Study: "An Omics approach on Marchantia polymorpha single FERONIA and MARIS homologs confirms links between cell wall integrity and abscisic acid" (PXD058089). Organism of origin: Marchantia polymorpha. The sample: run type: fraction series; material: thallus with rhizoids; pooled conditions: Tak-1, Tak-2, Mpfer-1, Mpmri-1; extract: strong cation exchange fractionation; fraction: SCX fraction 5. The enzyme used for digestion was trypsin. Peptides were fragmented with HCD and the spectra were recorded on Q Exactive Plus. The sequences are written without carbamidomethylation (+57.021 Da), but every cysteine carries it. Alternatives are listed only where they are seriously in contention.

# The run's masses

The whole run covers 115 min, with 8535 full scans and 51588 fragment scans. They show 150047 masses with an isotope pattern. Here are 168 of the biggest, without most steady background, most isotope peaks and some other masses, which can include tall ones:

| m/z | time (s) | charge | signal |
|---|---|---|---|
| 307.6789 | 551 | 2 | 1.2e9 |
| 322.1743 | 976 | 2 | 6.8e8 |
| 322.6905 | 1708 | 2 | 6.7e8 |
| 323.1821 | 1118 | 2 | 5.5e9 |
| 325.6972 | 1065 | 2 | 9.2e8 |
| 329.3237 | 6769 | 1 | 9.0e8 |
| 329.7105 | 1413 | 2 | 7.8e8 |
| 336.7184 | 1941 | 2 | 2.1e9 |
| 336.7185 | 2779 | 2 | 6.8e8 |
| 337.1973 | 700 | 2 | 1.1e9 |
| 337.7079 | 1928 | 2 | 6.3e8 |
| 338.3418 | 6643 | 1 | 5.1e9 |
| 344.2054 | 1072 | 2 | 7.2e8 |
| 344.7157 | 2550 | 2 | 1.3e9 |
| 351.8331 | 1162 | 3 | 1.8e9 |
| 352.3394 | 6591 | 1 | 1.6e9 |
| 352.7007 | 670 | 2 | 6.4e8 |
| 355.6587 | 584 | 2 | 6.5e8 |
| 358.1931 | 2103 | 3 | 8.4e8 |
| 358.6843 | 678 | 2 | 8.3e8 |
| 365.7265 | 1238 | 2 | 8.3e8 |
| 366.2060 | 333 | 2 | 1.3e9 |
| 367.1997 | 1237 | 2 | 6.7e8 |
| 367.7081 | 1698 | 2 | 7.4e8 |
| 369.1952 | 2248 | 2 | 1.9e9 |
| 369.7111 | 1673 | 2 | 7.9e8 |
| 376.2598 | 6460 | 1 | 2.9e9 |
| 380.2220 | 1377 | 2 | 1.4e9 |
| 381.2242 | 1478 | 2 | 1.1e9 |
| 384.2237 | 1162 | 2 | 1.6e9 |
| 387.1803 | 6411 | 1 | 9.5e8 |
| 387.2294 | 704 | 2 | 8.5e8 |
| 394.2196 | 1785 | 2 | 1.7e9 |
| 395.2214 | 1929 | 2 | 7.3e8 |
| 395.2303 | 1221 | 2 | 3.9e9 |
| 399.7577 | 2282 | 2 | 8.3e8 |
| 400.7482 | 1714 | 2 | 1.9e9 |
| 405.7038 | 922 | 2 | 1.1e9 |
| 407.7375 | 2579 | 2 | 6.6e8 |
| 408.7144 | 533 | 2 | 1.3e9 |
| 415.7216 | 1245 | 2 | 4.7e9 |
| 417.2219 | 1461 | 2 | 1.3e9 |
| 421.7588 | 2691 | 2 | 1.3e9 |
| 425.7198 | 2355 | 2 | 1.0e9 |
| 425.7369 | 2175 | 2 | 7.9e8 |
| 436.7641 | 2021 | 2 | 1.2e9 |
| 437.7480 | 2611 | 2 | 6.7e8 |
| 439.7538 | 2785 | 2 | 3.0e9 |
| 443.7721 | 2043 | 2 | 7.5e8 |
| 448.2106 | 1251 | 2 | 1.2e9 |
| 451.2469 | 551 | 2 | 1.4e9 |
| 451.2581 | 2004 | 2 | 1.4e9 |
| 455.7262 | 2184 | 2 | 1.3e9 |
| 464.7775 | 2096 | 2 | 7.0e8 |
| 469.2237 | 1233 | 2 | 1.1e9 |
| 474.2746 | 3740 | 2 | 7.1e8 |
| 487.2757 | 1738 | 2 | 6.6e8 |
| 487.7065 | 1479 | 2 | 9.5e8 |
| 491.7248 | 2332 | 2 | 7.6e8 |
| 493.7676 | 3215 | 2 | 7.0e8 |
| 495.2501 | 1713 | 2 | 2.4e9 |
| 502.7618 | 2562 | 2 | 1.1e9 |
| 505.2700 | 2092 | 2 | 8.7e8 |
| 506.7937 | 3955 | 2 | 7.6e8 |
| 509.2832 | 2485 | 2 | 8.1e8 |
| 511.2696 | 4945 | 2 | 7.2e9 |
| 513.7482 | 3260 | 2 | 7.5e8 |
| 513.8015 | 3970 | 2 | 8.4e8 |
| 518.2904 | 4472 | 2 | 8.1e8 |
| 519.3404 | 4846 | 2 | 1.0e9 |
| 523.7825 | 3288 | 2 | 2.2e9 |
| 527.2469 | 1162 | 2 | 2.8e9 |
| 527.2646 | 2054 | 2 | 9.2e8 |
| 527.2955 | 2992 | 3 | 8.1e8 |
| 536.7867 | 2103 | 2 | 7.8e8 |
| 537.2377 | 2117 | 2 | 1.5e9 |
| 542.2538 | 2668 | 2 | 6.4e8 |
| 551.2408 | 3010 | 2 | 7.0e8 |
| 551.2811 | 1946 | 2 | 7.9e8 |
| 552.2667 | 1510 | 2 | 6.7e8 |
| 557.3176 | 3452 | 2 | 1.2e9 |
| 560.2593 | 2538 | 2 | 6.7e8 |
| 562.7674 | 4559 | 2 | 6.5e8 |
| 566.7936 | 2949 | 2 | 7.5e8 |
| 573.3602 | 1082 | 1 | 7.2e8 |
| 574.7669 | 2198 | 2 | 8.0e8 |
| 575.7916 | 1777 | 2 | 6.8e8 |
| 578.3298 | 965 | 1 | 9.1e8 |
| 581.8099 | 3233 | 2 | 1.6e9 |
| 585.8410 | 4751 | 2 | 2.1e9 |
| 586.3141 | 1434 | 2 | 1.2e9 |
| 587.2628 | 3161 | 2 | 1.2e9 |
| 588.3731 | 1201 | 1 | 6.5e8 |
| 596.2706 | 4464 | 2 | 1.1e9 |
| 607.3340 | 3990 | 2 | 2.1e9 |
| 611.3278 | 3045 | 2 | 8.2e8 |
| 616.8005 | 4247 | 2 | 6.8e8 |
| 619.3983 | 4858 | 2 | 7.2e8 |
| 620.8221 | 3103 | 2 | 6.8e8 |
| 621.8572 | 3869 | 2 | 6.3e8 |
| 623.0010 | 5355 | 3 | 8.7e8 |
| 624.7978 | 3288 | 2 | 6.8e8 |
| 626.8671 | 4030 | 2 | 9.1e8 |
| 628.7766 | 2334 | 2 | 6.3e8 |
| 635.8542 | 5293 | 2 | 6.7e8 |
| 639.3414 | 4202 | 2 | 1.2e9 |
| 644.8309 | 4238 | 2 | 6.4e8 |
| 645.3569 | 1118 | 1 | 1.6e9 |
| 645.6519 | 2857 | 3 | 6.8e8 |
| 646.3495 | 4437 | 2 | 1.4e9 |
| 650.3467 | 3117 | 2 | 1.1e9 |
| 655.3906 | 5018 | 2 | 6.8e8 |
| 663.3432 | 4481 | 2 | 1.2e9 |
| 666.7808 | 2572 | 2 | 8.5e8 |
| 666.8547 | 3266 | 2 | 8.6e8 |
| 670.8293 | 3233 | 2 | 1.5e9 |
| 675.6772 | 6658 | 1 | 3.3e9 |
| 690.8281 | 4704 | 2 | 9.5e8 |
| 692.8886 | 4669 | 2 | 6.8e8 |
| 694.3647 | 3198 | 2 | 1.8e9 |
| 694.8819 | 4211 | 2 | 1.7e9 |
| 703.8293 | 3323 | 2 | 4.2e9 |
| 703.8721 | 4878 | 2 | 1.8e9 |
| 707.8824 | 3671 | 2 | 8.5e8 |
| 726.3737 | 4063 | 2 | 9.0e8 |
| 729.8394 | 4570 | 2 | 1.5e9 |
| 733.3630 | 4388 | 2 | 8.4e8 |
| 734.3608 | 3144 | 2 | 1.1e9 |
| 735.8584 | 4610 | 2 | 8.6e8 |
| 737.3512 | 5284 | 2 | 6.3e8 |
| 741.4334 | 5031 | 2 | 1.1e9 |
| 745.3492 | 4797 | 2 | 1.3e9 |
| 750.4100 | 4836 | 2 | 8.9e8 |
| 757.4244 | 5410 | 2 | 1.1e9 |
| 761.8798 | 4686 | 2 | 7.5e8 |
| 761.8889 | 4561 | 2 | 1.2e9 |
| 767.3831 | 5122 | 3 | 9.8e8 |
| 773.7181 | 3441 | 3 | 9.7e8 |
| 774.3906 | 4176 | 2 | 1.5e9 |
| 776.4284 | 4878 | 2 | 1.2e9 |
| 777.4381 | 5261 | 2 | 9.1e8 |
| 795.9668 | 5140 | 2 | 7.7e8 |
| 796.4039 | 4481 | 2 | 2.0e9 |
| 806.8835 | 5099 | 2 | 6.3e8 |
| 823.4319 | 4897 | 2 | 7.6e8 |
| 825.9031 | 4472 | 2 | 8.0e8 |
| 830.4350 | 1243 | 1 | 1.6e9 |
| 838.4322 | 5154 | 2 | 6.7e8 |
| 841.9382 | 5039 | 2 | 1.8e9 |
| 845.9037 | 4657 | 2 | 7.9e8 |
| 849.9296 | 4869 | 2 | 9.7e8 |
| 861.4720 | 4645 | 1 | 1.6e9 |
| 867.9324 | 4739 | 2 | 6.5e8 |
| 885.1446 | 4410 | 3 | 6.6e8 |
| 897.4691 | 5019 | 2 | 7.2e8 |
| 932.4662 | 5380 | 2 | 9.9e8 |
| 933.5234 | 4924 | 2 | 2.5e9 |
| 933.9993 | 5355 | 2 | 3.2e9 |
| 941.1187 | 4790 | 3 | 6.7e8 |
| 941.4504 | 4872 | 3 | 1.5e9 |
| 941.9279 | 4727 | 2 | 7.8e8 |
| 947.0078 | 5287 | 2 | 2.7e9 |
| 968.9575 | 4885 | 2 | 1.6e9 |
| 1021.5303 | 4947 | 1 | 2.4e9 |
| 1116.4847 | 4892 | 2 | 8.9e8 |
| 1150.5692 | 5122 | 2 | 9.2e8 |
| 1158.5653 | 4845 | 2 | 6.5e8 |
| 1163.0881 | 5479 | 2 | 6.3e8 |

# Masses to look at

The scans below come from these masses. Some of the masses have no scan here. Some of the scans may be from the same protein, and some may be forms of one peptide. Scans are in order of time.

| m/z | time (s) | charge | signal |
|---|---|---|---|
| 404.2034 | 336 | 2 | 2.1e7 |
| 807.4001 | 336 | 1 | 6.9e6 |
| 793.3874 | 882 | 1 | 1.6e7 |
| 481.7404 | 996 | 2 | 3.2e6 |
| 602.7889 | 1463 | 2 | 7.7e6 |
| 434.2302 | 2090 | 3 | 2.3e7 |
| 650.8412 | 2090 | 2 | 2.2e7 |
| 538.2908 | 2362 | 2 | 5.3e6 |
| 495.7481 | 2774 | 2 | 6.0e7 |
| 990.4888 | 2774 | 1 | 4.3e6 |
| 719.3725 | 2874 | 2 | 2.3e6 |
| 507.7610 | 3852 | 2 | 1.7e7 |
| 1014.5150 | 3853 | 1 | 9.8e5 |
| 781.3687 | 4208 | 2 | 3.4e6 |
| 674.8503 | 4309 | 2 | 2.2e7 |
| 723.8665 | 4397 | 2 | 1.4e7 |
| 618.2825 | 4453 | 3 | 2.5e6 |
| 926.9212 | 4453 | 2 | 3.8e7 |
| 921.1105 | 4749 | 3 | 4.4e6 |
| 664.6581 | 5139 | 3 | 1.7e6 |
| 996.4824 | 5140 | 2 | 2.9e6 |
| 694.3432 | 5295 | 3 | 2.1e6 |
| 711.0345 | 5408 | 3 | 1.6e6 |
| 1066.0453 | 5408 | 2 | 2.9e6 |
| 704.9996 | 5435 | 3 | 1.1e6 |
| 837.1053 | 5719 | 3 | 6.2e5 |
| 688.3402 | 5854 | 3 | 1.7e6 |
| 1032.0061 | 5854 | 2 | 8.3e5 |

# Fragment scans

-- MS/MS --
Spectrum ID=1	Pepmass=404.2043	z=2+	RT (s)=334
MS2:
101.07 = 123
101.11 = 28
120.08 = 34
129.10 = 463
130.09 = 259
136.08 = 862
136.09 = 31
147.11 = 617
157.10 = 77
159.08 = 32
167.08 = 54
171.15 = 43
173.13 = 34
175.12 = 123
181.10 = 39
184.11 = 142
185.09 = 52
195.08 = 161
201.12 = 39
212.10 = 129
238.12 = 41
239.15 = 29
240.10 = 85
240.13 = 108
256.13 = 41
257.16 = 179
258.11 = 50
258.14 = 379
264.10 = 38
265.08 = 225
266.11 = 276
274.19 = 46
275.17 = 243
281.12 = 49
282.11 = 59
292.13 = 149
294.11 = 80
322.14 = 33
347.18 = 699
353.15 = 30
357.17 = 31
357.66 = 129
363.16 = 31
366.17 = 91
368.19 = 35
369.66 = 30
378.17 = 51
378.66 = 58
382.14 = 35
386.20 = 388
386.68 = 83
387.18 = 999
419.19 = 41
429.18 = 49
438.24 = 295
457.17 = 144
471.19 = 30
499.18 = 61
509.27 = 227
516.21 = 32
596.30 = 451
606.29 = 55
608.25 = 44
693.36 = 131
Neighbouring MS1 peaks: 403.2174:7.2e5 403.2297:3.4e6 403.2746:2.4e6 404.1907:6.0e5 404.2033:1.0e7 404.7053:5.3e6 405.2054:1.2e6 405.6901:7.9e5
Annotated peaks:
mz,ion
147.11,y1
275.17,y2
438.24,y3
509.27,y4
596.30,y5
693.36,y6
347.18,y6 2+
212.10,b2
129.10,y1-H2O
130.09,y1-NH3
257.16,y2-H2O
258.14,y2-NH3
195.08,b2-NH3
281.12,b3-H2O
282.11,b3-NH3
353.15,b4-NH3
516.21,b5-NH3
184.11,a2
157.10,internal-PS-CO
159.08,internal-SA
167.08,internal-PS-H2O
185.09,internal-PS
238.12,internal-PSA-H2O
256.13,internal-PSA
292.13,internal-YQ
322.14,internal-SAY
363.16,internal-AYQ
419.19,internal-PSAY
101.07,imm. Q
101.11,imm. K
136.08,imm. Y
Call: NPSAYQK 0.99
Source protein: Cytochrome P450 CYP97C (CYP97C, A0A0E4B3I0)

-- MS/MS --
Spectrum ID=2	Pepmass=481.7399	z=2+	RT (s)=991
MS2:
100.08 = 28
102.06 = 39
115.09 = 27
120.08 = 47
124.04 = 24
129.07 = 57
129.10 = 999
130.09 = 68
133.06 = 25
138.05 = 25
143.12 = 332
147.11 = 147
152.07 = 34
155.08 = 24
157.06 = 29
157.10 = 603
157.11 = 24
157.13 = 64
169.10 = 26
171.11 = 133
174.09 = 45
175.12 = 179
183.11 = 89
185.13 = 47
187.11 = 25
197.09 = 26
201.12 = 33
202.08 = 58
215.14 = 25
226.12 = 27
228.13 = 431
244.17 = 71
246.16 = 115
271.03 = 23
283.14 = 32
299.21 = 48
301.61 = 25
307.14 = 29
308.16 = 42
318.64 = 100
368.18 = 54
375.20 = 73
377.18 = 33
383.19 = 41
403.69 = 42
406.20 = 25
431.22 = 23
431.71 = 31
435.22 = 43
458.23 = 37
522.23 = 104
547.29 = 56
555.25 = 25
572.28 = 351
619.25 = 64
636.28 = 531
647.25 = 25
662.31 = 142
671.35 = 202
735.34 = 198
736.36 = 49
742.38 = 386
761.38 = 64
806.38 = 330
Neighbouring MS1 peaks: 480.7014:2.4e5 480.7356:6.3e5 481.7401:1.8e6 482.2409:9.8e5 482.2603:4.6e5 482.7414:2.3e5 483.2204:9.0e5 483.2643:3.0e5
Annotated peaks:
mz,ion
175.12,y1
246.16,y2
375.20,y3
522.23,y4
636.28,y5
318.64,y5 2+
735.34,y6
368.18,y6 2+
806.38,y7
403.69,y7 2+
157.10,b2
228.13,b3
157.11,y1-H2O
572.28,y5-CH4SO
619.25,y5-NH3
671.35,y6-CH4SO
742.38,y7-CH4SO
129.10,a2
143.12,internal-VA-CO
171.11,internal-VA
102.06,imm. E
Call: GVAVNM[+15.9949]EAR 0.99
Source protein: Cytochrome P450 CYP97C (CYP97C, A0A0E4B3I0)

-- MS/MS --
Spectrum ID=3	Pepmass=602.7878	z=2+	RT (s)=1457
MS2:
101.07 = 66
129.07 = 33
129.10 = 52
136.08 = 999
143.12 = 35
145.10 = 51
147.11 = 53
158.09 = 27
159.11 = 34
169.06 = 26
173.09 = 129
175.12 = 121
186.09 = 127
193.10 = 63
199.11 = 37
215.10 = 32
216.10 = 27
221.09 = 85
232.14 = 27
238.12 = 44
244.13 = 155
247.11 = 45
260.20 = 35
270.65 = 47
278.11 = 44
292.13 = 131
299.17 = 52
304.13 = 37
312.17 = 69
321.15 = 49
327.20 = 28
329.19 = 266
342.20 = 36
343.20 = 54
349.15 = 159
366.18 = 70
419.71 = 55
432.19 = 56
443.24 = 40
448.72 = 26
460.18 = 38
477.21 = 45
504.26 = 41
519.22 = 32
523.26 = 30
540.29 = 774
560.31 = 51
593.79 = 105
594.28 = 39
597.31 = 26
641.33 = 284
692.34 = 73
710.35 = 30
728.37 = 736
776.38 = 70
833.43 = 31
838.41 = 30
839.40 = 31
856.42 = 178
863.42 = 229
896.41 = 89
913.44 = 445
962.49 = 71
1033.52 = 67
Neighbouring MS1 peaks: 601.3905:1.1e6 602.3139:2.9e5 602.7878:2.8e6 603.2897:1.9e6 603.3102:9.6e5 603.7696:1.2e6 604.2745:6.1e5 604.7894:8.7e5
Annotated peaks:
mz,ion
175.12,y1
232.14,y2
329.19,y3
443.24,y4
540.29,y5
641.33,y6
728.37,y7
856.42,y8
913.44,y9
129.07,b2
292.13,b3
349.15,b4
477.21,b5
158.09,y1-NH3
312.17,y3-NH3
523.26,y5-NH3
710.35,y7-H2O
838.41,y8-H2O
839.40,y8-NH3
419.71,y8-H2O 2+
896.41,y9-NH3
448.72,y9-NH3 2+
460.18,b5-NH3
101.07,a2
321.15,a4
593.79,parent-H2O 2+
594.28,parent-NH3 2+
186.09,internal-GQ
193.10,internal-GY-CO
199.11,internal-TP
216.10,internal-QS
221.09,internal-GY
278.11,internal-GYG
366.18,internal-PNPG
136.08,imm. Y
Call: AGYGQSTPNPGR 0.99
Source protein: Serine aminopeptidase S33 domain-containing protein (Mp_1g04050, A0AAF6ALB0)

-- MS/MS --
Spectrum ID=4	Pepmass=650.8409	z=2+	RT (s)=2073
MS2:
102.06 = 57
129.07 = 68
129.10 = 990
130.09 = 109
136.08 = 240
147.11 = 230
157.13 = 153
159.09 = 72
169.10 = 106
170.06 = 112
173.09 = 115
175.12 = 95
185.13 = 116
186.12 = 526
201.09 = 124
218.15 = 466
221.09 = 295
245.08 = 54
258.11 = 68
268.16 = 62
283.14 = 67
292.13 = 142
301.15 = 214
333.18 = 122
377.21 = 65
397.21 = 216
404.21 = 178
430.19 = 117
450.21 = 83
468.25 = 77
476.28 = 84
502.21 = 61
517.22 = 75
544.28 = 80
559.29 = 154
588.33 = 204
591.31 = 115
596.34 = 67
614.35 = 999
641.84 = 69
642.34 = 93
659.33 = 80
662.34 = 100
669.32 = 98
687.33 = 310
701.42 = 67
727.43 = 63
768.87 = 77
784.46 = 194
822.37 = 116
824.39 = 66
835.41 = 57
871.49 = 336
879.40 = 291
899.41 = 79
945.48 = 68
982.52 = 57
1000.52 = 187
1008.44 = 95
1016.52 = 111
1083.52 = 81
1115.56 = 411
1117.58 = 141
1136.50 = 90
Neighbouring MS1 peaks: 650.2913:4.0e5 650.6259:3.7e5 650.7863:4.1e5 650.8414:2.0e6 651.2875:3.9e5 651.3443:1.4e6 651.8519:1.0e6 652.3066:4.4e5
Annotated peaks:
mz,ion
147.11,y1
218.15,y2
333.18,y3
404.21,y4
614.35,y6
727.43,y7
784.46,y8
871.49,y9
1000.52,y10
1115.56,y11
186.12,b2
301.15,b3
430.19,b4
517.22,b5
687.33,b7
1083.52,b11
129.10,y1-H2O
130.09,y1-NH3
596.34,y6-H2O
982.52,y10-H2O
169.10,b2-NH3
283.14,b3-H2O
669.32,b7-H2O
659.33,a7
641.84,parent-H2O 2+
157.13,internal-IA-CO
185.13,internal-IA
245.08,internal-DE
258.11,internal-ADA
268.16,internal-GIP
397.21,internal-PIAD
468.25,internal-PIADA
102.06,imm. E
642.34,parent-H2O 2+ 13C
Call: GKDESGIPIADAK 0.99
Source protein: Cytochrome P450 CYP97C (CYP97C, A0A0E4B3I0)
Probable second peptide in the scan: YGAEGCADVTTR, charge 2, m/z 650.29; its peaks: y1 175.12, b2 221.09, b3 292.13, y3 377.21, y4 476.28, y5 591.31, y6 662.34, y7 822.37, y8 879.40, y9 1008.44, y11 1136.50

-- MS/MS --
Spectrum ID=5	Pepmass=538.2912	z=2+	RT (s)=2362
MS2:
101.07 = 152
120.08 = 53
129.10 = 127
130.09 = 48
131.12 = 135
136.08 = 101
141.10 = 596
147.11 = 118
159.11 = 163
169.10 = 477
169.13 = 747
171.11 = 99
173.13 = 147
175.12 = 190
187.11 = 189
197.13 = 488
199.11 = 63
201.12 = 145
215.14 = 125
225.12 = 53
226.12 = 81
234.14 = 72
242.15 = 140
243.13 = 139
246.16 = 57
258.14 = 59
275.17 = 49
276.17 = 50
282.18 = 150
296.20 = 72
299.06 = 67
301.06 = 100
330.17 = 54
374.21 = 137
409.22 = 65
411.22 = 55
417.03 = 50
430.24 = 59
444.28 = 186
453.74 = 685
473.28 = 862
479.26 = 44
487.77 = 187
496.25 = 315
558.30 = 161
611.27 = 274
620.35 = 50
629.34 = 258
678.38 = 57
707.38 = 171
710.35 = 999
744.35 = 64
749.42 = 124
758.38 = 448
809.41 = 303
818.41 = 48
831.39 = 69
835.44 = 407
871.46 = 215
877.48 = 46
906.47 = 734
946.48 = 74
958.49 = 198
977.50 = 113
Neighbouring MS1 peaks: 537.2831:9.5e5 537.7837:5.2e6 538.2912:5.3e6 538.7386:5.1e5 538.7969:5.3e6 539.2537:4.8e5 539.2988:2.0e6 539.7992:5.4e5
Annotated peaks:
mz,ion
147.11,y1
234.14,y2
444.28,y4
678.38,y6
749.42,y7
877.48,y8
487.77,y9 2+
199.11,b2
129.10,y1-H2O
130.09,y1-NH3
430.24,y8-H2O 2+
479.26,y9-NH3 2+
171.11,a2
101.07,imm. Q
136.08,imm. Y
Call: TPQAAYPLSK 0.90
Source protein: DNA-directed RNA polymerase I subunit rpa49 (AXG93_4685s1030, A0A176WK72)

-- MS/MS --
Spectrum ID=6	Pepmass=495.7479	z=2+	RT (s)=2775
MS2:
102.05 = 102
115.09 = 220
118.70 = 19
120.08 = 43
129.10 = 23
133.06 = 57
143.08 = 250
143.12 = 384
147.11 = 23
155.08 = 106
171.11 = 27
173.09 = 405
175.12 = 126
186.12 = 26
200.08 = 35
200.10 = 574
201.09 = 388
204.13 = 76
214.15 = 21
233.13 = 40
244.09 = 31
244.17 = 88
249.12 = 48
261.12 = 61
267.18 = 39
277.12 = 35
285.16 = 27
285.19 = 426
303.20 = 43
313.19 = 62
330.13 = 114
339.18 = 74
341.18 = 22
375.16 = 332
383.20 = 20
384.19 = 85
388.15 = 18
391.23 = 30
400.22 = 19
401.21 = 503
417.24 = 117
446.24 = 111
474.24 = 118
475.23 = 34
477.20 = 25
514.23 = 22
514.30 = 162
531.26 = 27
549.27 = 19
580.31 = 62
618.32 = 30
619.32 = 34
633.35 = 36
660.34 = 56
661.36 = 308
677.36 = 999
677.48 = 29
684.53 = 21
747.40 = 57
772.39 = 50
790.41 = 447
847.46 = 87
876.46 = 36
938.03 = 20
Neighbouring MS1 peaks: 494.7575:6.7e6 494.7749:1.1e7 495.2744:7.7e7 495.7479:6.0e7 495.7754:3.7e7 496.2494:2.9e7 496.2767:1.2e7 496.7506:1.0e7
Annotated peaks:
mz,ion
175.12,y1
401.21,y3
514.30,y4
661.36,y5
790.41,y6
201.09,b2
330.13,b3
477.20,b4
383.20,y3-H2O
384.19,y3-NH3
772.39,y6-H2O
173.09,a2
102.05,imm. E
120.08,imm. F
Call: AEEFIPER 0.99
Source protein: Cytochrome P450 CYP97C (CYP97C, A0A0E4B3I0)
Probable second peptide in the scan: AAGIPYNVGK, charge 2, m/z 495.27; its peaks: b2 143.08, y1 147.11, b3 200.10, y2 204.13, y3 303.20, b4 313.19, y4 417.24, y5 580.31, y6 677.36, y8 847.46

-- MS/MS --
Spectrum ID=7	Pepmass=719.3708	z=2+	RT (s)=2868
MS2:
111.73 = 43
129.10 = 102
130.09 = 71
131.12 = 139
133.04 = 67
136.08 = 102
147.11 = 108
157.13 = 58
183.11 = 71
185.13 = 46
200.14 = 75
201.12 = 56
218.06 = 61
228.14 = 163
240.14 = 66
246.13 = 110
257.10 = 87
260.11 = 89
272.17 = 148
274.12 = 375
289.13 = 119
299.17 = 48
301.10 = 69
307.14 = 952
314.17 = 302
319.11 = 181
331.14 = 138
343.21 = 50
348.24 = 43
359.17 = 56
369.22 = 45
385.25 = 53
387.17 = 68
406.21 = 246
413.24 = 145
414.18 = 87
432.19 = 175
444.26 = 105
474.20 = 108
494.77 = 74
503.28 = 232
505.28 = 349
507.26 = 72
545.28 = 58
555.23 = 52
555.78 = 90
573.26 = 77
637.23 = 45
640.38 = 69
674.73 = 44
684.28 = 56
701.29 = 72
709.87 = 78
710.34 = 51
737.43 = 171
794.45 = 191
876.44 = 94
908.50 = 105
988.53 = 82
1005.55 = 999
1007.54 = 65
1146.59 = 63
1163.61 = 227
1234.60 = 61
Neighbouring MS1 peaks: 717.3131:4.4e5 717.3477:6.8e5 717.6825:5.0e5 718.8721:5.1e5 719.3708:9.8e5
Annotated peaks:
mz,ion
272.17,y2
343.21,y3
444.26,y4
640.38,y6
737.43,y7
369.22,y7 2+
794.45,y8
908.50,y9
1005.55,y10
503.28,y10 2+
1163.61,y12
274.12,b2
331.14,b3
432.19,b4
988.53,y10-NH3
494.77,y10-NH3 2+
545.28,y11-NH3 2+
1146.59,y12-NH3
414.18,b4-H2O
246.13,a2
709.87,parent-H2O 2+
183.11,internal-VT-H2O
201.12,internal-VT
218.06,internal-CG
301.10,internal-CGT-H2O
319.11,internal-CGT
133.04,imm. C(cam)
Call: ICGTPNGPPVTAPR at M+1 0.99
Source protein: Serine aminopeptidase S33 domain-containing protein (Mp_1g04050, A0AAF6ALB0)

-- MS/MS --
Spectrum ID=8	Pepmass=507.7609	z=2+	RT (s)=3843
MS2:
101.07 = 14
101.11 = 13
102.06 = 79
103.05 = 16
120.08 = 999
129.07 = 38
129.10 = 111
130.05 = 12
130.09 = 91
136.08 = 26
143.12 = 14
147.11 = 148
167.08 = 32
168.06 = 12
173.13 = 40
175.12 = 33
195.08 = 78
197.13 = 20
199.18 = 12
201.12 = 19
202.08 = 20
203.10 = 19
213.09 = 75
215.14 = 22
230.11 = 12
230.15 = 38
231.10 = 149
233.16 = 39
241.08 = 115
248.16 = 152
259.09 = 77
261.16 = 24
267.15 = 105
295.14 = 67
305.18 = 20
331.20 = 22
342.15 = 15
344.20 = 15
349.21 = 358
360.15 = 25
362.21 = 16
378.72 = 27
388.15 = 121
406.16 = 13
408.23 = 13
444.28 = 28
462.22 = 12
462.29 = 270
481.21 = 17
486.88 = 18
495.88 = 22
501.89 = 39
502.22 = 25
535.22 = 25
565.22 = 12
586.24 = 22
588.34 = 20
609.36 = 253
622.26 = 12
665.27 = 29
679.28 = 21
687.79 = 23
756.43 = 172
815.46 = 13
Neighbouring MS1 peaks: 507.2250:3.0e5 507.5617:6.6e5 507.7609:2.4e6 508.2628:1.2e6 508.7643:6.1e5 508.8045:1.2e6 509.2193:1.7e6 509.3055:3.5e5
Annotated peaks:
mz,ion
147.11,y1
248.16,y2
349.21,y3
462.29,y4
609.36,y5
305.18,y5 2+
756.43,y6
378.72,y6 2+
259.09,b2
406.16,b3
129.10,y1-H2O
130.09,y1-NH3
230.15,y2-H2O
331.20,y3-H2O
444.28,y4-H2O
241.08,b2-H2O
388.15,b3-H2O
535.22,b4-H2O
102.06,a1
231.10,a2
197.13,internal-IT-H2O
203.10,internal-TT
215.14,internal-IT
233.16,internal-FI-CO
261.16,internal-FI
267.15,internal-FF-CO
295.14,internal-FF
344.20,internal-FIT-H2O
362.21,internal-FIT
408.23,internal-FFI
101.11,imm. K
120.08,imm. F
Call: EEFFITTK 0.99
Source protein: NADP-dependent oxidoreductase domain-containing protein (Mp_7g09850, A0AAF6BXX0)

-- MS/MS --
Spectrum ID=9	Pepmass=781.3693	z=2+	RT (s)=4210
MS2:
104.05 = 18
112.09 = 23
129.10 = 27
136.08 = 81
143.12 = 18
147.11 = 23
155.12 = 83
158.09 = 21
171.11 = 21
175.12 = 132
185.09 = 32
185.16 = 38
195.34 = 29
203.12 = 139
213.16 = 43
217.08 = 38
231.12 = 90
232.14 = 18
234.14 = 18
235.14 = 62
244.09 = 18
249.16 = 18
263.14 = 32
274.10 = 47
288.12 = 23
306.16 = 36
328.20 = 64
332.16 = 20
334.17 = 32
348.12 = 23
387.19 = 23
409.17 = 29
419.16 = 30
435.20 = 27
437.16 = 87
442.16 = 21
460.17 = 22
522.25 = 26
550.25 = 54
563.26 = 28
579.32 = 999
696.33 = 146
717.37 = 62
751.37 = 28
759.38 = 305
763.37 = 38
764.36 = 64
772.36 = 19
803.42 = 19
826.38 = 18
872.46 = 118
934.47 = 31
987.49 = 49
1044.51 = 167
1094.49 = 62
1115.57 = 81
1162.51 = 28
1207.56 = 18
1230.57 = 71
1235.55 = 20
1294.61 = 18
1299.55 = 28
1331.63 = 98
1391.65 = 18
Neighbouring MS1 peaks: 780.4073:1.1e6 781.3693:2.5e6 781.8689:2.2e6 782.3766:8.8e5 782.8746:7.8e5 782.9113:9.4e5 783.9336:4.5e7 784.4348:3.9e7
Annotated peaks:
mz,ion
175.12,y1
306.16,y2
435.20,y3
563.26,y4
759.38,y6
872.46,y7
987.49,y8
1044.51,y9
1230.57,y11
1331.63,y12
231.12,b2
332.16,b3
158.09,y1-NH3
203.12,a2
772.36,parent-H2O 2+
244.09,internal-DAG
288.12,internal-TDA
348.12,internal-MTD
419.16,internal-MTDA
104.05,imm. M
112.09,imm. R-NH3
Call: VMTDAGDLPVQEMR 0.99
Source protein: Arginase (AXG93_1502s1120, A0A176WF91)

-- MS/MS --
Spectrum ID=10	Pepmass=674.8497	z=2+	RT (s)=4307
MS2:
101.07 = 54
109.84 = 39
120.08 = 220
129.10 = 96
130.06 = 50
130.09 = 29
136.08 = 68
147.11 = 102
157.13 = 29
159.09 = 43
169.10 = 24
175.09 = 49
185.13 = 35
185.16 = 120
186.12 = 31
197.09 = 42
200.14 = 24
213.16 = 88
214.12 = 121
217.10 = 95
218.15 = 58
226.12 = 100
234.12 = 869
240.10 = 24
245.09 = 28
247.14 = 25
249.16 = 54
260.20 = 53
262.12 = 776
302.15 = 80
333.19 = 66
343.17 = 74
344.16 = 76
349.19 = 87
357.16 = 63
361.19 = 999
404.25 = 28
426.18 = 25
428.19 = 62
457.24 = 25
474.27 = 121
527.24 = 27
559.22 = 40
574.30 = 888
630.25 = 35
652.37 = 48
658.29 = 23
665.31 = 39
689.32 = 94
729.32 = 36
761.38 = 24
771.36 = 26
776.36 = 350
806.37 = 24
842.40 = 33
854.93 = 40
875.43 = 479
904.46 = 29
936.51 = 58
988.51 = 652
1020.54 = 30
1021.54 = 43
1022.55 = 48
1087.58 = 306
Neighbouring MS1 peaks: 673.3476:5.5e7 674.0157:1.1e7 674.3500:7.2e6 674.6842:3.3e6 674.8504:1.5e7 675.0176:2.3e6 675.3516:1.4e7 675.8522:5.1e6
Annotated peaks:
mz,ion
147.11,y1
218.15,y2
349.19,y3
574.30,y5
689.32,y6
776.36,y7
875.43,y8
988.51,y9
1087.58,y10
262.12,b2
361.19,b3
474.27,b4
129.10,y1-H2O
130.09,y1-NH3
200.14,y2-H2O
245.09,b2-NH3
343.17,b3-H2O
344.16,b3-NH3
457.24,b4-NH3
234.12,a2
333.19,a3
185.16,internal-VI-CO
213.16,internal-VI
226.12,internal-PQ
247.14,internal-FV
357.16,internal-PQM
428.19,internal-PQMA
101.07,imm. Q
120.08,imm. F
Call: NFVIVSDPQMAK 0.99
Source protein: Cytochrome P450 CYP97C (CYP97C, A0A0E4B3I0)

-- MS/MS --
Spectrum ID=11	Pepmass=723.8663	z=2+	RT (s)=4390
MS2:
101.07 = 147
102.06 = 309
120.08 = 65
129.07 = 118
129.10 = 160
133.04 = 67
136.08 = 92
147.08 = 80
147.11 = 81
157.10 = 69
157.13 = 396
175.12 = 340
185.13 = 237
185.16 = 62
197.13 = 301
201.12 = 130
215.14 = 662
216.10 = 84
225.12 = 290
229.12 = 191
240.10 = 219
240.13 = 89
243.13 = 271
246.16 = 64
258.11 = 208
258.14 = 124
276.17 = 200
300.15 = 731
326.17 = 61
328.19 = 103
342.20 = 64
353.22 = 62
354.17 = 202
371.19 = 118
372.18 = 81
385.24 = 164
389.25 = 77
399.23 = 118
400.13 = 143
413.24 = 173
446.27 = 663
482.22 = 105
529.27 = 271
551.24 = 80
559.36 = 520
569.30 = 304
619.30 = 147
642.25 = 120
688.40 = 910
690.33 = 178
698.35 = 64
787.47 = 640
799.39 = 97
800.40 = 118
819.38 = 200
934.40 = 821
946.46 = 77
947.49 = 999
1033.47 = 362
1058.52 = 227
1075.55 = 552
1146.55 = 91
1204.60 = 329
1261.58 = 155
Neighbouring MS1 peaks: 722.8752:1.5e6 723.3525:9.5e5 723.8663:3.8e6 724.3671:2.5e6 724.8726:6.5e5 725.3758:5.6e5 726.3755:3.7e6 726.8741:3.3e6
Annotated peaks:
mz,ion
175.12,y1
276.17,y2
389.25,y3
446.27,y4
559.36,y5
688.40,y6
787.47,y7
947.49,y8
1075.55,y9
1204.60,y10
243.13,b2
372.18,b3
1058.52,y9-NH3
529.27,y9-H2O 2+
225.12,b2-H2O
354.17,b3-H2O
482.22,b4-H2O
642.25,b5-H2O
102.06,a1
215.14,a2
201.12,internal-VE-CO
229.12,internal-VE
240.10,internal-EQ-H2O
258.11,internal-EQ
300.15,internal-ELG
342.20,internal-VEL
371.19,internal-LEQ
385.24,internal-LGLT
399.23,internal-VELG
413.24,internal-ELGL
101.07,imm. Q
133.04,imm. C(cam)
Call: ELEQCVELGLTR 0.99
Source protein: NADP-dependent oxidoreductase domain-containing protein (Mp_7g09850, A0AAF6BXX0)

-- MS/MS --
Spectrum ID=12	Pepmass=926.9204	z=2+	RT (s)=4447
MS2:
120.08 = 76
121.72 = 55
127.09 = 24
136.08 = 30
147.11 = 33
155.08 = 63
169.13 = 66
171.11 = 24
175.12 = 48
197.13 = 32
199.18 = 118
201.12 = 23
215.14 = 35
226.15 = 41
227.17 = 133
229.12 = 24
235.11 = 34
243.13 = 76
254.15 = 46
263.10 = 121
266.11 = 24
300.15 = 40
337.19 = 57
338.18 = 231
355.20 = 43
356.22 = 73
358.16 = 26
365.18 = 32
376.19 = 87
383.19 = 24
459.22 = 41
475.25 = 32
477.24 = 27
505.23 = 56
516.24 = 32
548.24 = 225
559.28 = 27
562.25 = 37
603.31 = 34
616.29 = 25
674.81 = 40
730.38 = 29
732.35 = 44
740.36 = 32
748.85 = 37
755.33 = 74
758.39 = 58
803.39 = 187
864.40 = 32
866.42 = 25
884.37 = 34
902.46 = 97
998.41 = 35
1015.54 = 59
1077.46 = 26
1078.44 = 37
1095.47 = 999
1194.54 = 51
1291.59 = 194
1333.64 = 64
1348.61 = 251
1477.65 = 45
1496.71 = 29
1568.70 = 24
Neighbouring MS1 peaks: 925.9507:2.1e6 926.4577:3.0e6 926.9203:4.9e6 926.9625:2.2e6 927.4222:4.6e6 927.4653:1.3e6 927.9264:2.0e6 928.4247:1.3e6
Annotated peaks:
mz,ion
175.12,y1
338.18,y2
755.33,y6
884.37,y7
998.41,y8
1095.47,y9
548.24,y9 2+
1194.54,y10
1291.59,y11
1348.61,y12
674.81,y12 2+
1477.65,y13
263.10,b2
376.19,b3
505.23,b4
562.25,b5
1077.46,y9-H2O
1078.44,y9-NH3
740.36,b7-H2O
235.11,a2
477.24,a4
127.09,internal-GP-CO
155.08,internal-GP
169.13,internal-PV-CO
197.13,internal-PV
201.12,internal-DL-CO
215.14,internal-LE-CO
229.12,internal-DL
243.13,internal-LE
254.15,internal-GPV
300.15,internal-LEG
358.16,internal-DLE
383.19,internal-EGPV
120.08,imm. F
136.08,imm. Y
Call: FDLEGPVPNESNTDYR 0.99
Source protein: Cytochrome P450 CYP97C (CYP97C, A0A0E4B3I0)
Probable second peptide in the scan: LLEYGNM[+15.9949]LVAEQDNVK, charge 2, m/z 926.46; its peaks: y1 147.11, b2 227.17, b3 356.22, y4 475.25, y5 603.31, y6 732.35, y7 803.39, y8 902.46, y9 1015.54, y12 1333.64, y13 1496.71

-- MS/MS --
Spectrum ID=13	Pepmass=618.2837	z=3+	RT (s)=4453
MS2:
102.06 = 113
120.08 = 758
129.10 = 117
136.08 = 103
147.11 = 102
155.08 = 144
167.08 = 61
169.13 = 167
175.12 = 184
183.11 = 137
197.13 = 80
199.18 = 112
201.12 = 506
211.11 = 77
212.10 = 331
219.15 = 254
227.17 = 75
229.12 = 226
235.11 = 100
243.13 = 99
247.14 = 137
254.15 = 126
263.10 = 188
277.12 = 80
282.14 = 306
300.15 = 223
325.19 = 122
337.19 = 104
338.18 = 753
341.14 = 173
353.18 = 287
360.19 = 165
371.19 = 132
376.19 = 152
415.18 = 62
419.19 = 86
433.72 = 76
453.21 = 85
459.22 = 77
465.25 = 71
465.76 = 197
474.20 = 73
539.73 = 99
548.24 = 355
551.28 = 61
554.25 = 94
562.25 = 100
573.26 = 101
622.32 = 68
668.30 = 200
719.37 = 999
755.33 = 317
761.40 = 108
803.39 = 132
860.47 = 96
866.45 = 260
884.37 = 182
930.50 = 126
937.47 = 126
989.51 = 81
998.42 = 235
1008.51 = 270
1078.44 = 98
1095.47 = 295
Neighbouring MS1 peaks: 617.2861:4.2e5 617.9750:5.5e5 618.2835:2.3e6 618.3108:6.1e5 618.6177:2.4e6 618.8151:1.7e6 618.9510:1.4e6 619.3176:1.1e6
The same neutral mass as scan 12, at another charge and at about the same time. Recurring here: that scan's b5, y1, y2, y6, y7, y8, y9 and y9 2+.
Annotated peaks:
mz,ion
175.12,y1
338.18,y2
453.21,y3
554.25,y4
668.30,y5
755.33,y6
884.37,y7
998.42,y8
1095.47,y9
548.24,y9 2+
263.10,b2
376.19,b3
562.25,b5
1078.44,y9-NH3
539.73,y9-NH3 2+
235.11,a2
254.15,internal-GPV
282.14,internal-LEG-H2O
300.15,internal-LEG
341.14,internal-PNE
415.18,internal-DLEG
102.06,imm. E
120.08,imm. F
136.08,imm. Y
Call: FDLEGPVPNESNTDYR 0.99
Source protein: Cytochrome P450 CYP97C (CYP97C, A0A0E4B3I0)

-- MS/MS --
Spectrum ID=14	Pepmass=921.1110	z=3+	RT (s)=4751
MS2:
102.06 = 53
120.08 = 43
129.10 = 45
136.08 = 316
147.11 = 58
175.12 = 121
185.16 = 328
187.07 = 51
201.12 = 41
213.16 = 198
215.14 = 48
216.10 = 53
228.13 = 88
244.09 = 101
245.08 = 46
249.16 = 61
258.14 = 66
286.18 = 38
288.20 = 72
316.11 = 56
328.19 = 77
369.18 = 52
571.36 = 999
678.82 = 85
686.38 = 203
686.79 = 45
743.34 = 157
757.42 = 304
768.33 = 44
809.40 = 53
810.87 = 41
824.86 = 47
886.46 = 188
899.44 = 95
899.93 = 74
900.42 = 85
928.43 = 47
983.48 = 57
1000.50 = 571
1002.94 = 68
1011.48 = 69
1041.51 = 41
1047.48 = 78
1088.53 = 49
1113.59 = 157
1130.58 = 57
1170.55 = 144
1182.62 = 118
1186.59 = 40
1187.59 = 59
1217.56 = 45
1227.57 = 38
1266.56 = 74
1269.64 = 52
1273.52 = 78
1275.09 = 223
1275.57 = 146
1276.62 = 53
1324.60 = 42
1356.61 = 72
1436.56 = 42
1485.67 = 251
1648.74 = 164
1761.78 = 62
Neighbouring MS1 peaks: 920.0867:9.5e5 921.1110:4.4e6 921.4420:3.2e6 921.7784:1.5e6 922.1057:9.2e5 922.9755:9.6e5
Annotated peaks:
mz,ion
175.12,y1
288.20,y2
571.36,y5
286.18,y5 2+
686.38,y6
757.42,y7
886.46,y8
1000.50,y9
1113.59,y10
1088.53,y19 2+
1217.56,y21 2+
1275.09,y22 2+
1324.60,y23 2+
213.16,b2
328.19,b3
928.43,b8
1041.51,b9
1170.55,b10
1227.57,b11
1356.61,b12
678.82,b12 2+
1485.67,b13
743.34,b13 2+
1648.74,b14
824.86,b14 2+
1761.78,b15
1002.94,b17 2+
983.48,y9-NH3
1266.56,y22-NH3 2+
185.16,a2
187.07,internal-EG
216.10,internal-NE-CO
228.13,internal-IN
244.09,internal-NE
245.08,internal-DE
316.11,internal-EEG
102.06,imm. E
136.08,imm. Y
Call: IVDEEGERLEGEEYINEADPSVLR 0.99
Source protein: Cytochrome P450 CYP97C (CYP97C, A0A0E4B3I0)

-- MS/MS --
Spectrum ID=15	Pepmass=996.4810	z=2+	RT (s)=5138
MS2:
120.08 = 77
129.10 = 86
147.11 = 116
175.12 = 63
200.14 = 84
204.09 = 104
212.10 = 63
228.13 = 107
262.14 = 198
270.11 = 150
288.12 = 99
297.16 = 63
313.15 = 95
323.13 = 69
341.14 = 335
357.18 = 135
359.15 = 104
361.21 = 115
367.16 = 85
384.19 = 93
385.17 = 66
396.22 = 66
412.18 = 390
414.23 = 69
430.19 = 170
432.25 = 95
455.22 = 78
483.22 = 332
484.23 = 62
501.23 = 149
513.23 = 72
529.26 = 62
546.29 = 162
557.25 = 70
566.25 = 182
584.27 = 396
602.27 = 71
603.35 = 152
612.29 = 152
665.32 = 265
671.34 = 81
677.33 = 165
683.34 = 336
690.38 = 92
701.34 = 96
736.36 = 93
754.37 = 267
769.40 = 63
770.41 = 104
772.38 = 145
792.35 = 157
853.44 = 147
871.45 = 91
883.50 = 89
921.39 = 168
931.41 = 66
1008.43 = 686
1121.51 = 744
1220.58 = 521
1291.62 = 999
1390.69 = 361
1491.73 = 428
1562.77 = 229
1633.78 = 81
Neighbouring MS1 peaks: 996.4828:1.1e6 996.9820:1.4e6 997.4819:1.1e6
Annotated peaks:
mz,ion
147.11,y1
262.14,y2
361.21,y3
432.25,y4
546.29,y5
677.33,y6
792.35,y7
921.39,y8
1008.43,y9
1121.51,y10
1220.58,y11
1291.62,y12
1390.69,y13
1491.73,y14
1562.77,y15
288.12,b3
359.15,b4
430.19,b5
501.23,b6
602.27,b7
701.34,b8
772.38,b9
871.45,b10
129.10,y1-H2O
414.23,y4-H2O
529.26,y5-NH3
270.11,b3-H2O
341.14,b4-H2O
412.18,b5-H2O
483.22,b6-H2O
584.27,b7-H2O
683.34,b8-H2O
754.37,b9-H2O
853.44,b10-H2O
Call: EGTAAATVAVLSEDMNAVDK 0.99
Source protein: AB hydrolase-1 domain-containing protein (Mp_7g11220, A0AAF6BYC5)

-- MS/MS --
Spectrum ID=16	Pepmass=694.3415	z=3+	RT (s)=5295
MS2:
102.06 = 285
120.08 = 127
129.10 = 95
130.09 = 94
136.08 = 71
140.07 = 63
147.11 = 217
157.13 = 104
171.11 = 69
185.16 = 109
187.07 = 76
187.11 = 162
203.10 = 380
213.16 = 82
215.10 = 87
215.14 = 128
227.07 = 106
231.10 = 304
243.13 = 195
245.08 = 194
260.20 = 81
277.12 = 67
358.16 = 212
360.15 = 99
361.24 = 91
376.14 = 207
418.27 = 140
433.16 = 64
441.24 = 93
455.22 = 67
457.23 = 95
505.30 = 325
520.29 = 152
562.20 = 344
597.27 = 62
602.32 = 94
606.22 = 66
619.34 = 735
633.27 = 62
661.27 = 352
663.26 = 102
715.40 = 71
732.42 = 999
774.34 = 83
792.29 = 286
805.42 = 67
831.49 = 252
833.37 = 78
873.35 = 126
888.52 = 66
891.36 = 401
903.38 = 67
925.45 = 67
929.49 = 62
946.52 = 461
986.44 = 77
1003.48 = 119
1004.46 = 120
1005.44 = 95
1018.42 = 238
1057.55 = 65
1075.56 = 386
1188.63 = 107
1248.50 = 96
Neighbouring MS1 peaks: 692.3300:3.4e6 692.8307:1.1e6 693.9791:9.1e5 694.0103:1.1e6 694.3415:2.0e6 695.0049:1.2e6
Annotated peaks:
mz,ion
147.11,y1
260.20,y2
361.24,y3
418.27,y4
505.30,y5
619.34,y6
732.42,y7
831.49,y8
946.52,y9
1075.56,y10
1188.63,y11
231.10,b2
606.22,b5
792.29,b7
891.36,b8
1248.50,b11
129.10,y1-H2O
130.09,y1-NH3
602.32,y6-NH3
715.40,y7-NH3
929.49,y9-NH3
1057.55,y10-H2O
873.35,b8-H2O
986.44,b9-H2O
203.10,a2
185.16,internal-VL-CO
187.07,internal-GE
187.11,internal-DV-CO
213.16,internal-VL
215.10,internal-DV
215.14,internal-TI
227.07,internal-ED-H2O
243.13,internal-LE
245.08,internal-ED
358.16,internal-LED
360.15,internal-NSGT
376.14,internal-PMM[+15.9949]
457.23,internal-VLED
562.20,internal-PMM[+15.9949]GE
661.27,internal-PMM[+15.9949]GEV
102.06,imm. E
Call: TEPMM[+15.9949]GEVLEDVLNSGTIK at M+2 0.50; else TEPM[+15.9949]MGEVLEDVLNSGTIK at M+2 0.45
Source protein: NADP-dependent oxidoreductase domain-containing protein (Mp_7g09850, A0AAF6BXX0)

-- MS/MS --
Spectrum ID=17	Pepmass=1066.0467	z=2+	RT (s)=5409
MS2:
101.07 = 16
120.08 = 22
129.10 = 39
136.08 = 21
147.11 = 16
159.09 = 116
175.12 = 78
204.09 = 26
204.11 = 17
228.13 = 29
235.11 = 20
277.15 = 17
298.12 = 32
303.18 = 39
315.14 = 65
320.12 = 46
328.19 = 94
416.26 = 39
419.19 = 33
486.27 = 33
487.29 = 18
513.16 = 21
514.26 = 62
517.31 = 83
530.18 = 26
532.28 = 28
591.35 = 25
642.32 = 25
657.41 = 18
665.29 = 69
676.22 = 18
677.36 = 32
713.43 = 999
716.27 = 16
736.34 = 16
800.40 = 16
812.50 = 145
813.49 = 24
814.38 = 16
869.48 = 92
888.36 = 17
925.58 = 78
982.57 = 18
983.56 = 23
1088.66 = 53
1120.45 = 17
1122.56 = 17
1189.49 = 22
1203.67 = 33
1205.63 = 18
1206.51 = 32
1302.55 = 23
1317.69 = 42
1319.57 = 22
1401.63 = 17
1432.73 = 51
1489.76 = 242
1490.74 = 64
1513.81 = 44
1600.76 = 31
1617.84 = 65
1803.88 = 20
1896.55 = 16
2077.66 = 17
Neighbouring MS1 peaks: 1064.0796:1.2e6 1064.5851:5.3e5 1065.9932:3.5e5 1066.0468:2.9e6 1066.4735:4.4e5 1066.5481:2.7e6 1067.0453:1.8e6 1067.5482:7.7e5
Annotated peaks:
mz,ion
175.12,y1
303.18,y2
416.26,y3
517.31,y4
713.43,y6
812.50,y7
925.58,y8
1088.66,y9
1203.67,y10
1432.73,y12
1489.76,y13
1617.84,y14
1803.88,y15
328.19,b3
514.26,b4
642.32,b5
814.38,b7
1206.51,b10
1319.57,b11
800.40,y14-H2O 2+
1189.49,b10-NH3
1302.55,b11-NH3
1401.63,b12-NH3
486.27,a4
277.15,internal-YL
315.14,internal-WQ
101.07,imm. Q
136.08,imm. Y
159.09,imm. W
Call: VDIWQGDNDYLVPVTLQR 0.99
Source protein: Serine aminopeptidase S33 domain-containing protein (Mp_1g04050, A0AAF6ALB0)

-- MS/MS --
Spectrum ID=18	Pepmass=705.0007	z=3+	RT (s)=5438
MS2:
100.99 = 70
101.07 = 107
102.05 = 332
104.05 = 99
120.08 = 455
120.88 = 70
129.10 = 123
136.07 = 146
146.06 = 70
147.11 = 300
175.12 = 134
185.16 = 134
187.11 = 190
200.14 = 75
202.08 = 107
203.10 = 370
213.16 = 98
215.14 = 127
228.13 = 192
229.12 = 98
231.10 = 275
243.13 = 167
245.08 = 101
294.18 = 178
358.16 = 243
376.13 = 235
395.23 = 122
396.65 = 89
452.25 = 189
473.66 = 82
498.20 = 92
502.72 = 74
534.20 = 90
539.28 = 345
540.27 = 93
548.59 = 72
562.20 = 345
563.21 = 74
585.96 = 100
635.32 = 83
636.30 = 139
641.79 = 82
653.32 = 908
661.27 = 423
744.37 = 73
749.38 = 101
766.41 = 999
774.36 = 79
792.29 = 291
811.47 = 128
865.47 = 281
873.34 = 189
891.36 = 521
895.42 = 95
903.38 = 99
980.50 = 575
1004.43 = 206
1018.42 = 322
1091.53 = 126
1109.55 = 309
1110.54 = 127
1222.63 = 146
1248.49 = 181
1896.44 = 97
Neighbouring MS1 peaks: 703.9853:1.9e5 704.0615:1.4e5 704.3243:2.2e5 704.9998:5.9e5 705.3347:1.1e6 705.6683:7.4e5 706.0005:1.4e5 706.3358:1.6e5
Annotated peaks:
mz,ion
147.11,y1
294.18,y2
395.23,y3
452.25,y4
539.28,y5
653.32,y6
766.41,y7
865.47,y8
980.50,y9
1109.55,y10
1222.63,y11
231.10,b2
792.29,b7
891.36,b8
1004.43,b9
129.10,y1-H2O
635.32,y6-H2O
636.30,y6-NH3
749.38,y7-NH3
1091.53,y10-H2O
873.34,b8-H2O
203.10,a2
185.16,internal-VL-CO
200.14,internal-LN-CO
202.08,internal-NS
213.16,internal-VL
215.14,internal-LE-CO
228.13,internal-LN
229.12,internal-EV
243.13,internal-LE
245.08,internal-ED
358.16,internal-LED
376.13,internal-PM[+15.9949]M
562.20,internal-PM[+15.9949]MGE
661.27,internal-PM[+15.9949]MGEV
102.05,imm. E
104.05,imm. M
120.08,imm. F
Call: TEPM[+15.9949]MGEVLEDVLNSGTFK 0.50; else TEPMM[+15.9949]GEVLEDVLNSGTFK 0.50
Source protein: a variant or close relative of NADP-dependent oxidoreductase domain-containing protein (Mp_7g09850, A0AAF6BXX0)

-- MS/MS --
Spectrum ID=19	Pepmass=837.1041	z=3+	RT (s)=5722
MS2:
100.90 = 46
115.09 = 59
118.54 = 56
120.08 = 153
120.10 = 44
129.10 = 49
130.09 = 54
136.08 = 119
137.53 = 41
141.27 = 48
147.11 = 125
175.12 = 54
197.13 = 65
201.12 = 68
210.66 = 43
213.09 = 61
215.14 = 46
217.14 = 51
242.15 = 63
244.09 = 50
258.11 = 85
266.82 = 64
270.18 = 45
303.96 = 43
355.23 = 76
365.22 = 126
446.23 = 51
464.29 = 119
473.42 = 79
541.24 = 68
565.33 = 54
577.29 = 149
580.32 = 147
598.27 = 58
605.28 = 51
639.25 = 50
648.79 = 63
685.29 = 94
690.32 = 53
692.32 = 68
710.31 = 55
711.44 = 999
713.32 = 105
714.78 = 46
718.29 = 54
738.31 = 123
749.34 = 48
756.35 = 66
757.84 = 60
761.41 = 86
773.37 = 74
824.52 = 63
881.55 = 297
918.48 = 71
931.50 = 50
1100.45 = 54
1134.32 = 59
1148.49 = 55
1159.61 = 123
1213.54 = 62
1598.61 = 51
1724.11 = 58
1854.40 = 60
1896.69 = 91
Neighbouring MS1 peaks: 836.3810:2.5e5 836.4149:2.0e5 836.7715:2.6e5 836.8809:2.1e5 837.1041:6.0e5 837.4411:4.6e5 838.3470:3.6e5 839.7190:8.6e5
Annotated peaks:
mz,ion
147.11,y1
711.44,y7
824.52,y8
881.55,y9
258.11,b3
541.24,b5
598.27,b6
685.29,b7
1213.54,b13
129.10,y1-H2O
130.09,y1-NH3
270.18,y5-H2O 2+
115.09,a2
242.15,internal-ALG
355.23,internal-ALGI
365.22,internal-IPGP
464.29,internal-PGPIV
Call: AADPWGSGGSVDLTEALGIPGPIVTK at M+1 0.90
Source protein: DNA-directed RNA polymerase I subunit rpa49 (AXG93_4685s1030, A0A176WK72)

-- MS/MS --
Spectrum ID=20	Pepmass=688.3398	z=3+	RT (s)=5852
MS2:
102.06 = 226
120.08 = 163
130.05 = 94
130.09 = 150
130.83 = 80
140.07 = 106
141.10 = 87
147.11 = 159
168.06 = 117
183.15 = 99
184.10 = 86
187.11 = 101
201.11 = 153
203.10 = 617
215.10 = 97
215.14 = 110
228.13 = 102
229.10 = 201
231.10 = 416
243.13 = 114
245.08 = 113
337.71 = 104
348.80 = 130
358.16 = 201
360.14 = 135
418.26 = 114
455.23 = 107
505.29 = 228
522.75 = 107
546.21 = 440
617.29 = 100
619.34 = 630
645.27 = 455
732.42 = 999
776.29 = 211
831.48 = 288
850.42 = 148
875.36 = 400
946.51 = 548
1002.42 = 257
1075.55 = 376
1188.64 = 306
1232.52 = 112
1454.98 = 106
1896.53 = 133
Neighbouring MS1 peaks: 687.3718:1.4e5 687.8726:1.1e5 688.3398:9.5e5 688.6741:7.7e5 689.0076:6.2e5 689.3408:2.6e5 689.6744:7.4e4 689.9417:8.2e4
Annotated peaks:
mz,ion
147.11,y1
418.26,y4
505.29,y5
619.34,y6
732.42,y7
831.48,y8
946.51,y9
1075.55,y10
1188.64,y11
231.10,b2
776.29,b7
875.36,b8
1232.52,b11
130.09,y1-NH3
203.10,a2
187.11,internal-DV-CO
201.11,internal-PM-CO
215.10,internal-DV
215.14,internal-TI
228.13,internal-LN
229.10,internal-PM
243.13,internal-LE
245.08,internal-ED
358.16,internal-LED
360.14,internal-PMM
546.21,internal-PMMGE
645.27,internal-PMMGEV
102.06,imm. E
Call: TEPMMGEVLEDVLNSGTIK 0.99
Source protein: NADP-dependent oxidoreductase domain-containing protein (Mp_7g09850, A0AAF6BXX0)

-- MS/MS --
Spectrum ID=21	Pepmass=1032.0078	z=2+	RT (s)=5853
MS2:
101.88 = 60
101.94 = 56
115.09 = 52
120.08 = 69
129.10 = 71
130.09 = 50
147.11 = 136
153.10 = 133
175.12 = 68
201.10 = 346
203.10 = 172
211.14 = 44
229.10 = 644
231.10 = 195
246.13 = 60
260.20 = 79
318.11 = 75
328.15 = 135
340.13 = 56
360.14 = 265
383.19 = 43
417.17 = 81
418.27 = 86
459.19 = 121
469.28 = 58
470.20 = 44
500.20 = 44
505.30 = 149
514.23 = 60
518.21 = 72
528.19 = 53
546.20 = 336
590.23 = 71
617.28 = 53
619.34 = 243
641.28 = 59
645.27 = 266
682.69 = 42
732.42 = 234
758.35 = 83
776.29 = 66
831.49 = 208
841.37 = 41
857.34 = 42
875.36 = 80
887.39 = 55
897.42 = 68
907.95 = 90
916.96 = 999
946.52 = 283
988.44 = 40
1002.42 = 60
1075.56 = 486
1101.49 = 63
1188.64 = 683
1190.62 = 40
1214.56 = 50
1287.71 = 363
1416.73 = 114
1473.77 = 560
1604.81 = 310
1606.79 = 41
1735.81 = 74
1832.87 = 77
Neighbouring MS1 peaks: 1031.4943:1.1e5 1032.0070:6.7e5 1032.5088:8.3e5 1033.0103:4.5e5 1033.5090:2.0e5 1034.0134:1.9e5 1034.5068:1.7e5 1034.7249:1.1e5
The same neutral mass as scan 20, at another charge and at about the same time. The peaks in common include that scan's y4, y5, y6, y7, y8, y9, y10 and y11.
Annotated peaks:
mz,ion
147.11,y1
260.20,y2
418.27,y4
505.30,y5
619.34,y6
732.42,y7
831.49,y8
946.52,y9
1075.56,y10
1188.64,y11
1287.71,y12
1473.77,y14
1604.81,y15
916.96,y17 2+
231.10,b2
328.15,b3
459.19,b4
590.23,b5
776.29,b7
875.36,b8
988.44,b9
129.10,y1-H2O
130.09,y1-NH3
907.95,y17-H2O 2+
203.10,a2
201.10,internal-PM-CO
229.10,internal-PM
318.11,internal-MGE
360.14,internal-PMM
546.20,internal-PMMGE
645.27,internal-PMMGEV
Call: TEPMMGEVLEDVLNSGTIK 0.99
Source protein: NADP-dependent oxidoreductase domain-containing protein (Mp_7g09850, A0AAF6BXX0)

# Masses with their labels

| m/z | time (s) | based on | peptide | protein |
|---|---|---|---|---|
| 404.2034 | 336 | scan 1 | NPSAYQK | CYP97C |
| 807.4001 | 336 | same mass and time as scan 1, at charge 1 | NPSAYQK | CYP97C |
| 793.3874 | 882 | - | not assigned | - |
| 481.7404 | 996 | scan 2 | GVAVNM[+15.9949]EAR | CYP97C |
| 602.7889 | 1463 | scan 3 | AGYGQSTPNPGR | Serine aminopeptidase S33 domain-containing protein (A0AAF6ALB0) |
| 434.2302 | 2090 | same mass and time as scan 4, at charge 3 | GKDESGIPIADAK | CYP97C |
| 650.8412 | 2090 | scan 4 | GKDESGIPIADAK | CYP97C |
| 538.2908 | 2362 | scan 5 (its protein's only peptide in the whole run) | TPQAAYPLSK | DNA-directed RNA polymerase I subunit rpa49 (A0A176WK72) (rests on one peptide) |
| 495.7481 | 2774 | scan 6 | AEEFIPER | CYP97C |
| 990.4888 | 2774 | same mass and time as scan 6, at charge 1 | AEEFIPER | CYP97C |
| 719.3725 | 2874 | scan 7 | ICGTPNGPPVTAPR at M+1 | Serine aminopeptidase S33 domain-containing protein (A0AAF6ALB0) |
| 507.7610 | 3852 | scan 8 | EEFFITTK | NADP-dependent oxidoreductase domain-containing protein (A0AAF6BXX0) |
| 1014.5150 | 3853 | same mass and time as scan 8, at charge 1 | EEFFITTK | NADP-dependent oxidoreductase domain-containing protein (A0AAF6BXX0) |
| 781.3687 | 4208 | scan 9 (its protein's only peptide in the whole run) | VMTDAGDLPVQEMR | Arginase (A0A176WF91) (rests on one peptide) |
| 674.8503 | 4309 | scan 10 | NFVIVSDPQMAK | CYP97C |
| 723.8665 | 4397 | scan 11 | ELEQCVELGLTR | NADP-dependent oxidoreductase domain-containing protein (A0AAF6BXX0) |
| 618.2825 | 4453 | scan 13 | FDLEGPVPNESNTDYR | CYP97C |
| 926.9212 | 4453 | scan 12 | FDLEGPVPNESNTDYR | CYP97C |
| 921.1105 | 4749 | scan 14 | IVDEEGERLEGEEYINEADPSVLR | CYP97C |
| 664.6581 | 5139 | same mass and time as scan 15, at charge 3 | EGTAAATVAVLSEDMNAVDK | AB hydrolase-1 domain-containing protein (A0AAF6BYC5) |
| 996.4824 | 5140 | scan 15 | EGTAAATVAVLSEDMNAVDK | AB hydrolase-1 domain-containing protein (A0AAF6BYC5) |
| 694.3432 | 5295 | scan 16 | TEPMM[+15.9949]GEVLEDVLNSGTIK at M+2 (site uncertain) | NADP-dependent oxidoreductase domain-containing protein (A0AAF6BXX0) |
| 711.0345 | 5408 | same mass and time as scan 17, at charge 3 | VDIWQGDNDYLVPVTLQR | Serine aminopeptidase S33 domain-containing protein (A0AAF6ALB0) |
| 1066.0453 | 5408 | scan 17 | VDIWQGDNDYLVPVTLQR | Serine aminopeptidase S33 domain-containing protein (A0AAF6ALB0) |
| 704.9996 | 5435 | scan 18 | TEPM[+15.9949]MGEVLEDVLNSGTFK (site uncertain) | a variant or close relative of NADP-dependent oxidoreductase domain-containing protein (A0AAF6BXX0) |
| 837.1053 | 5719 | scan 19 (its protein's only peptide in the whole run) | AADPWGSGGSVDLTEALGIPGPIVTK at M+1 | DNA-directed RNA polymerase I subunit rpa49 (A0A176WK72) (rests on one peptide) |
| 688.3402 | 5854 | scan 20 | TEPMMGEVLEDVLNSGTIK | NADP-dependent oxidoreductase domain-containing protein (A0AAF6BXX0) |
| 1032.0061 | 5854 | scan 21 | TEPMMGEVLEDVLNSGTIK | NADP-dependent oxidoreductase domain-containing protein (A0AAF6BXX0) |

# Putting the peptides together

- Scans 1, 2, 4, 6, 10, 12, 13 and 14: 7 peptides of Cytochrome P450 CYP97C (CYP97C, A0A0E4B3I0). These scans cover residues 114-126, 161-172, 249-257, 342-365, 408-414 and 495-518 of its 592 residues.
- Scans 3, 7 and 17: 3 peptides of Serine aminopeptidase S33 domain-containing protein (Mp_1g04050, A0AAF6ALB0). These scans cover residues 58-71, 131-142 and 317-334 of its 373 residues.
- Scans 5 and 19: 2 peptides of DNA-directed RNA polymerase I subunit rpa49 (AXG93_4685s1030, A0A176WK72). These scans cover residues 227-236 and 318-343 of its 460 residues.
- Scans 8, 11, 16, 18, 20 and 21: 4 peptides of NADP-dependent oxidoreductase domain-containing protein (Mp_7g09850, A0AAF6BXX0) or of its close relatives.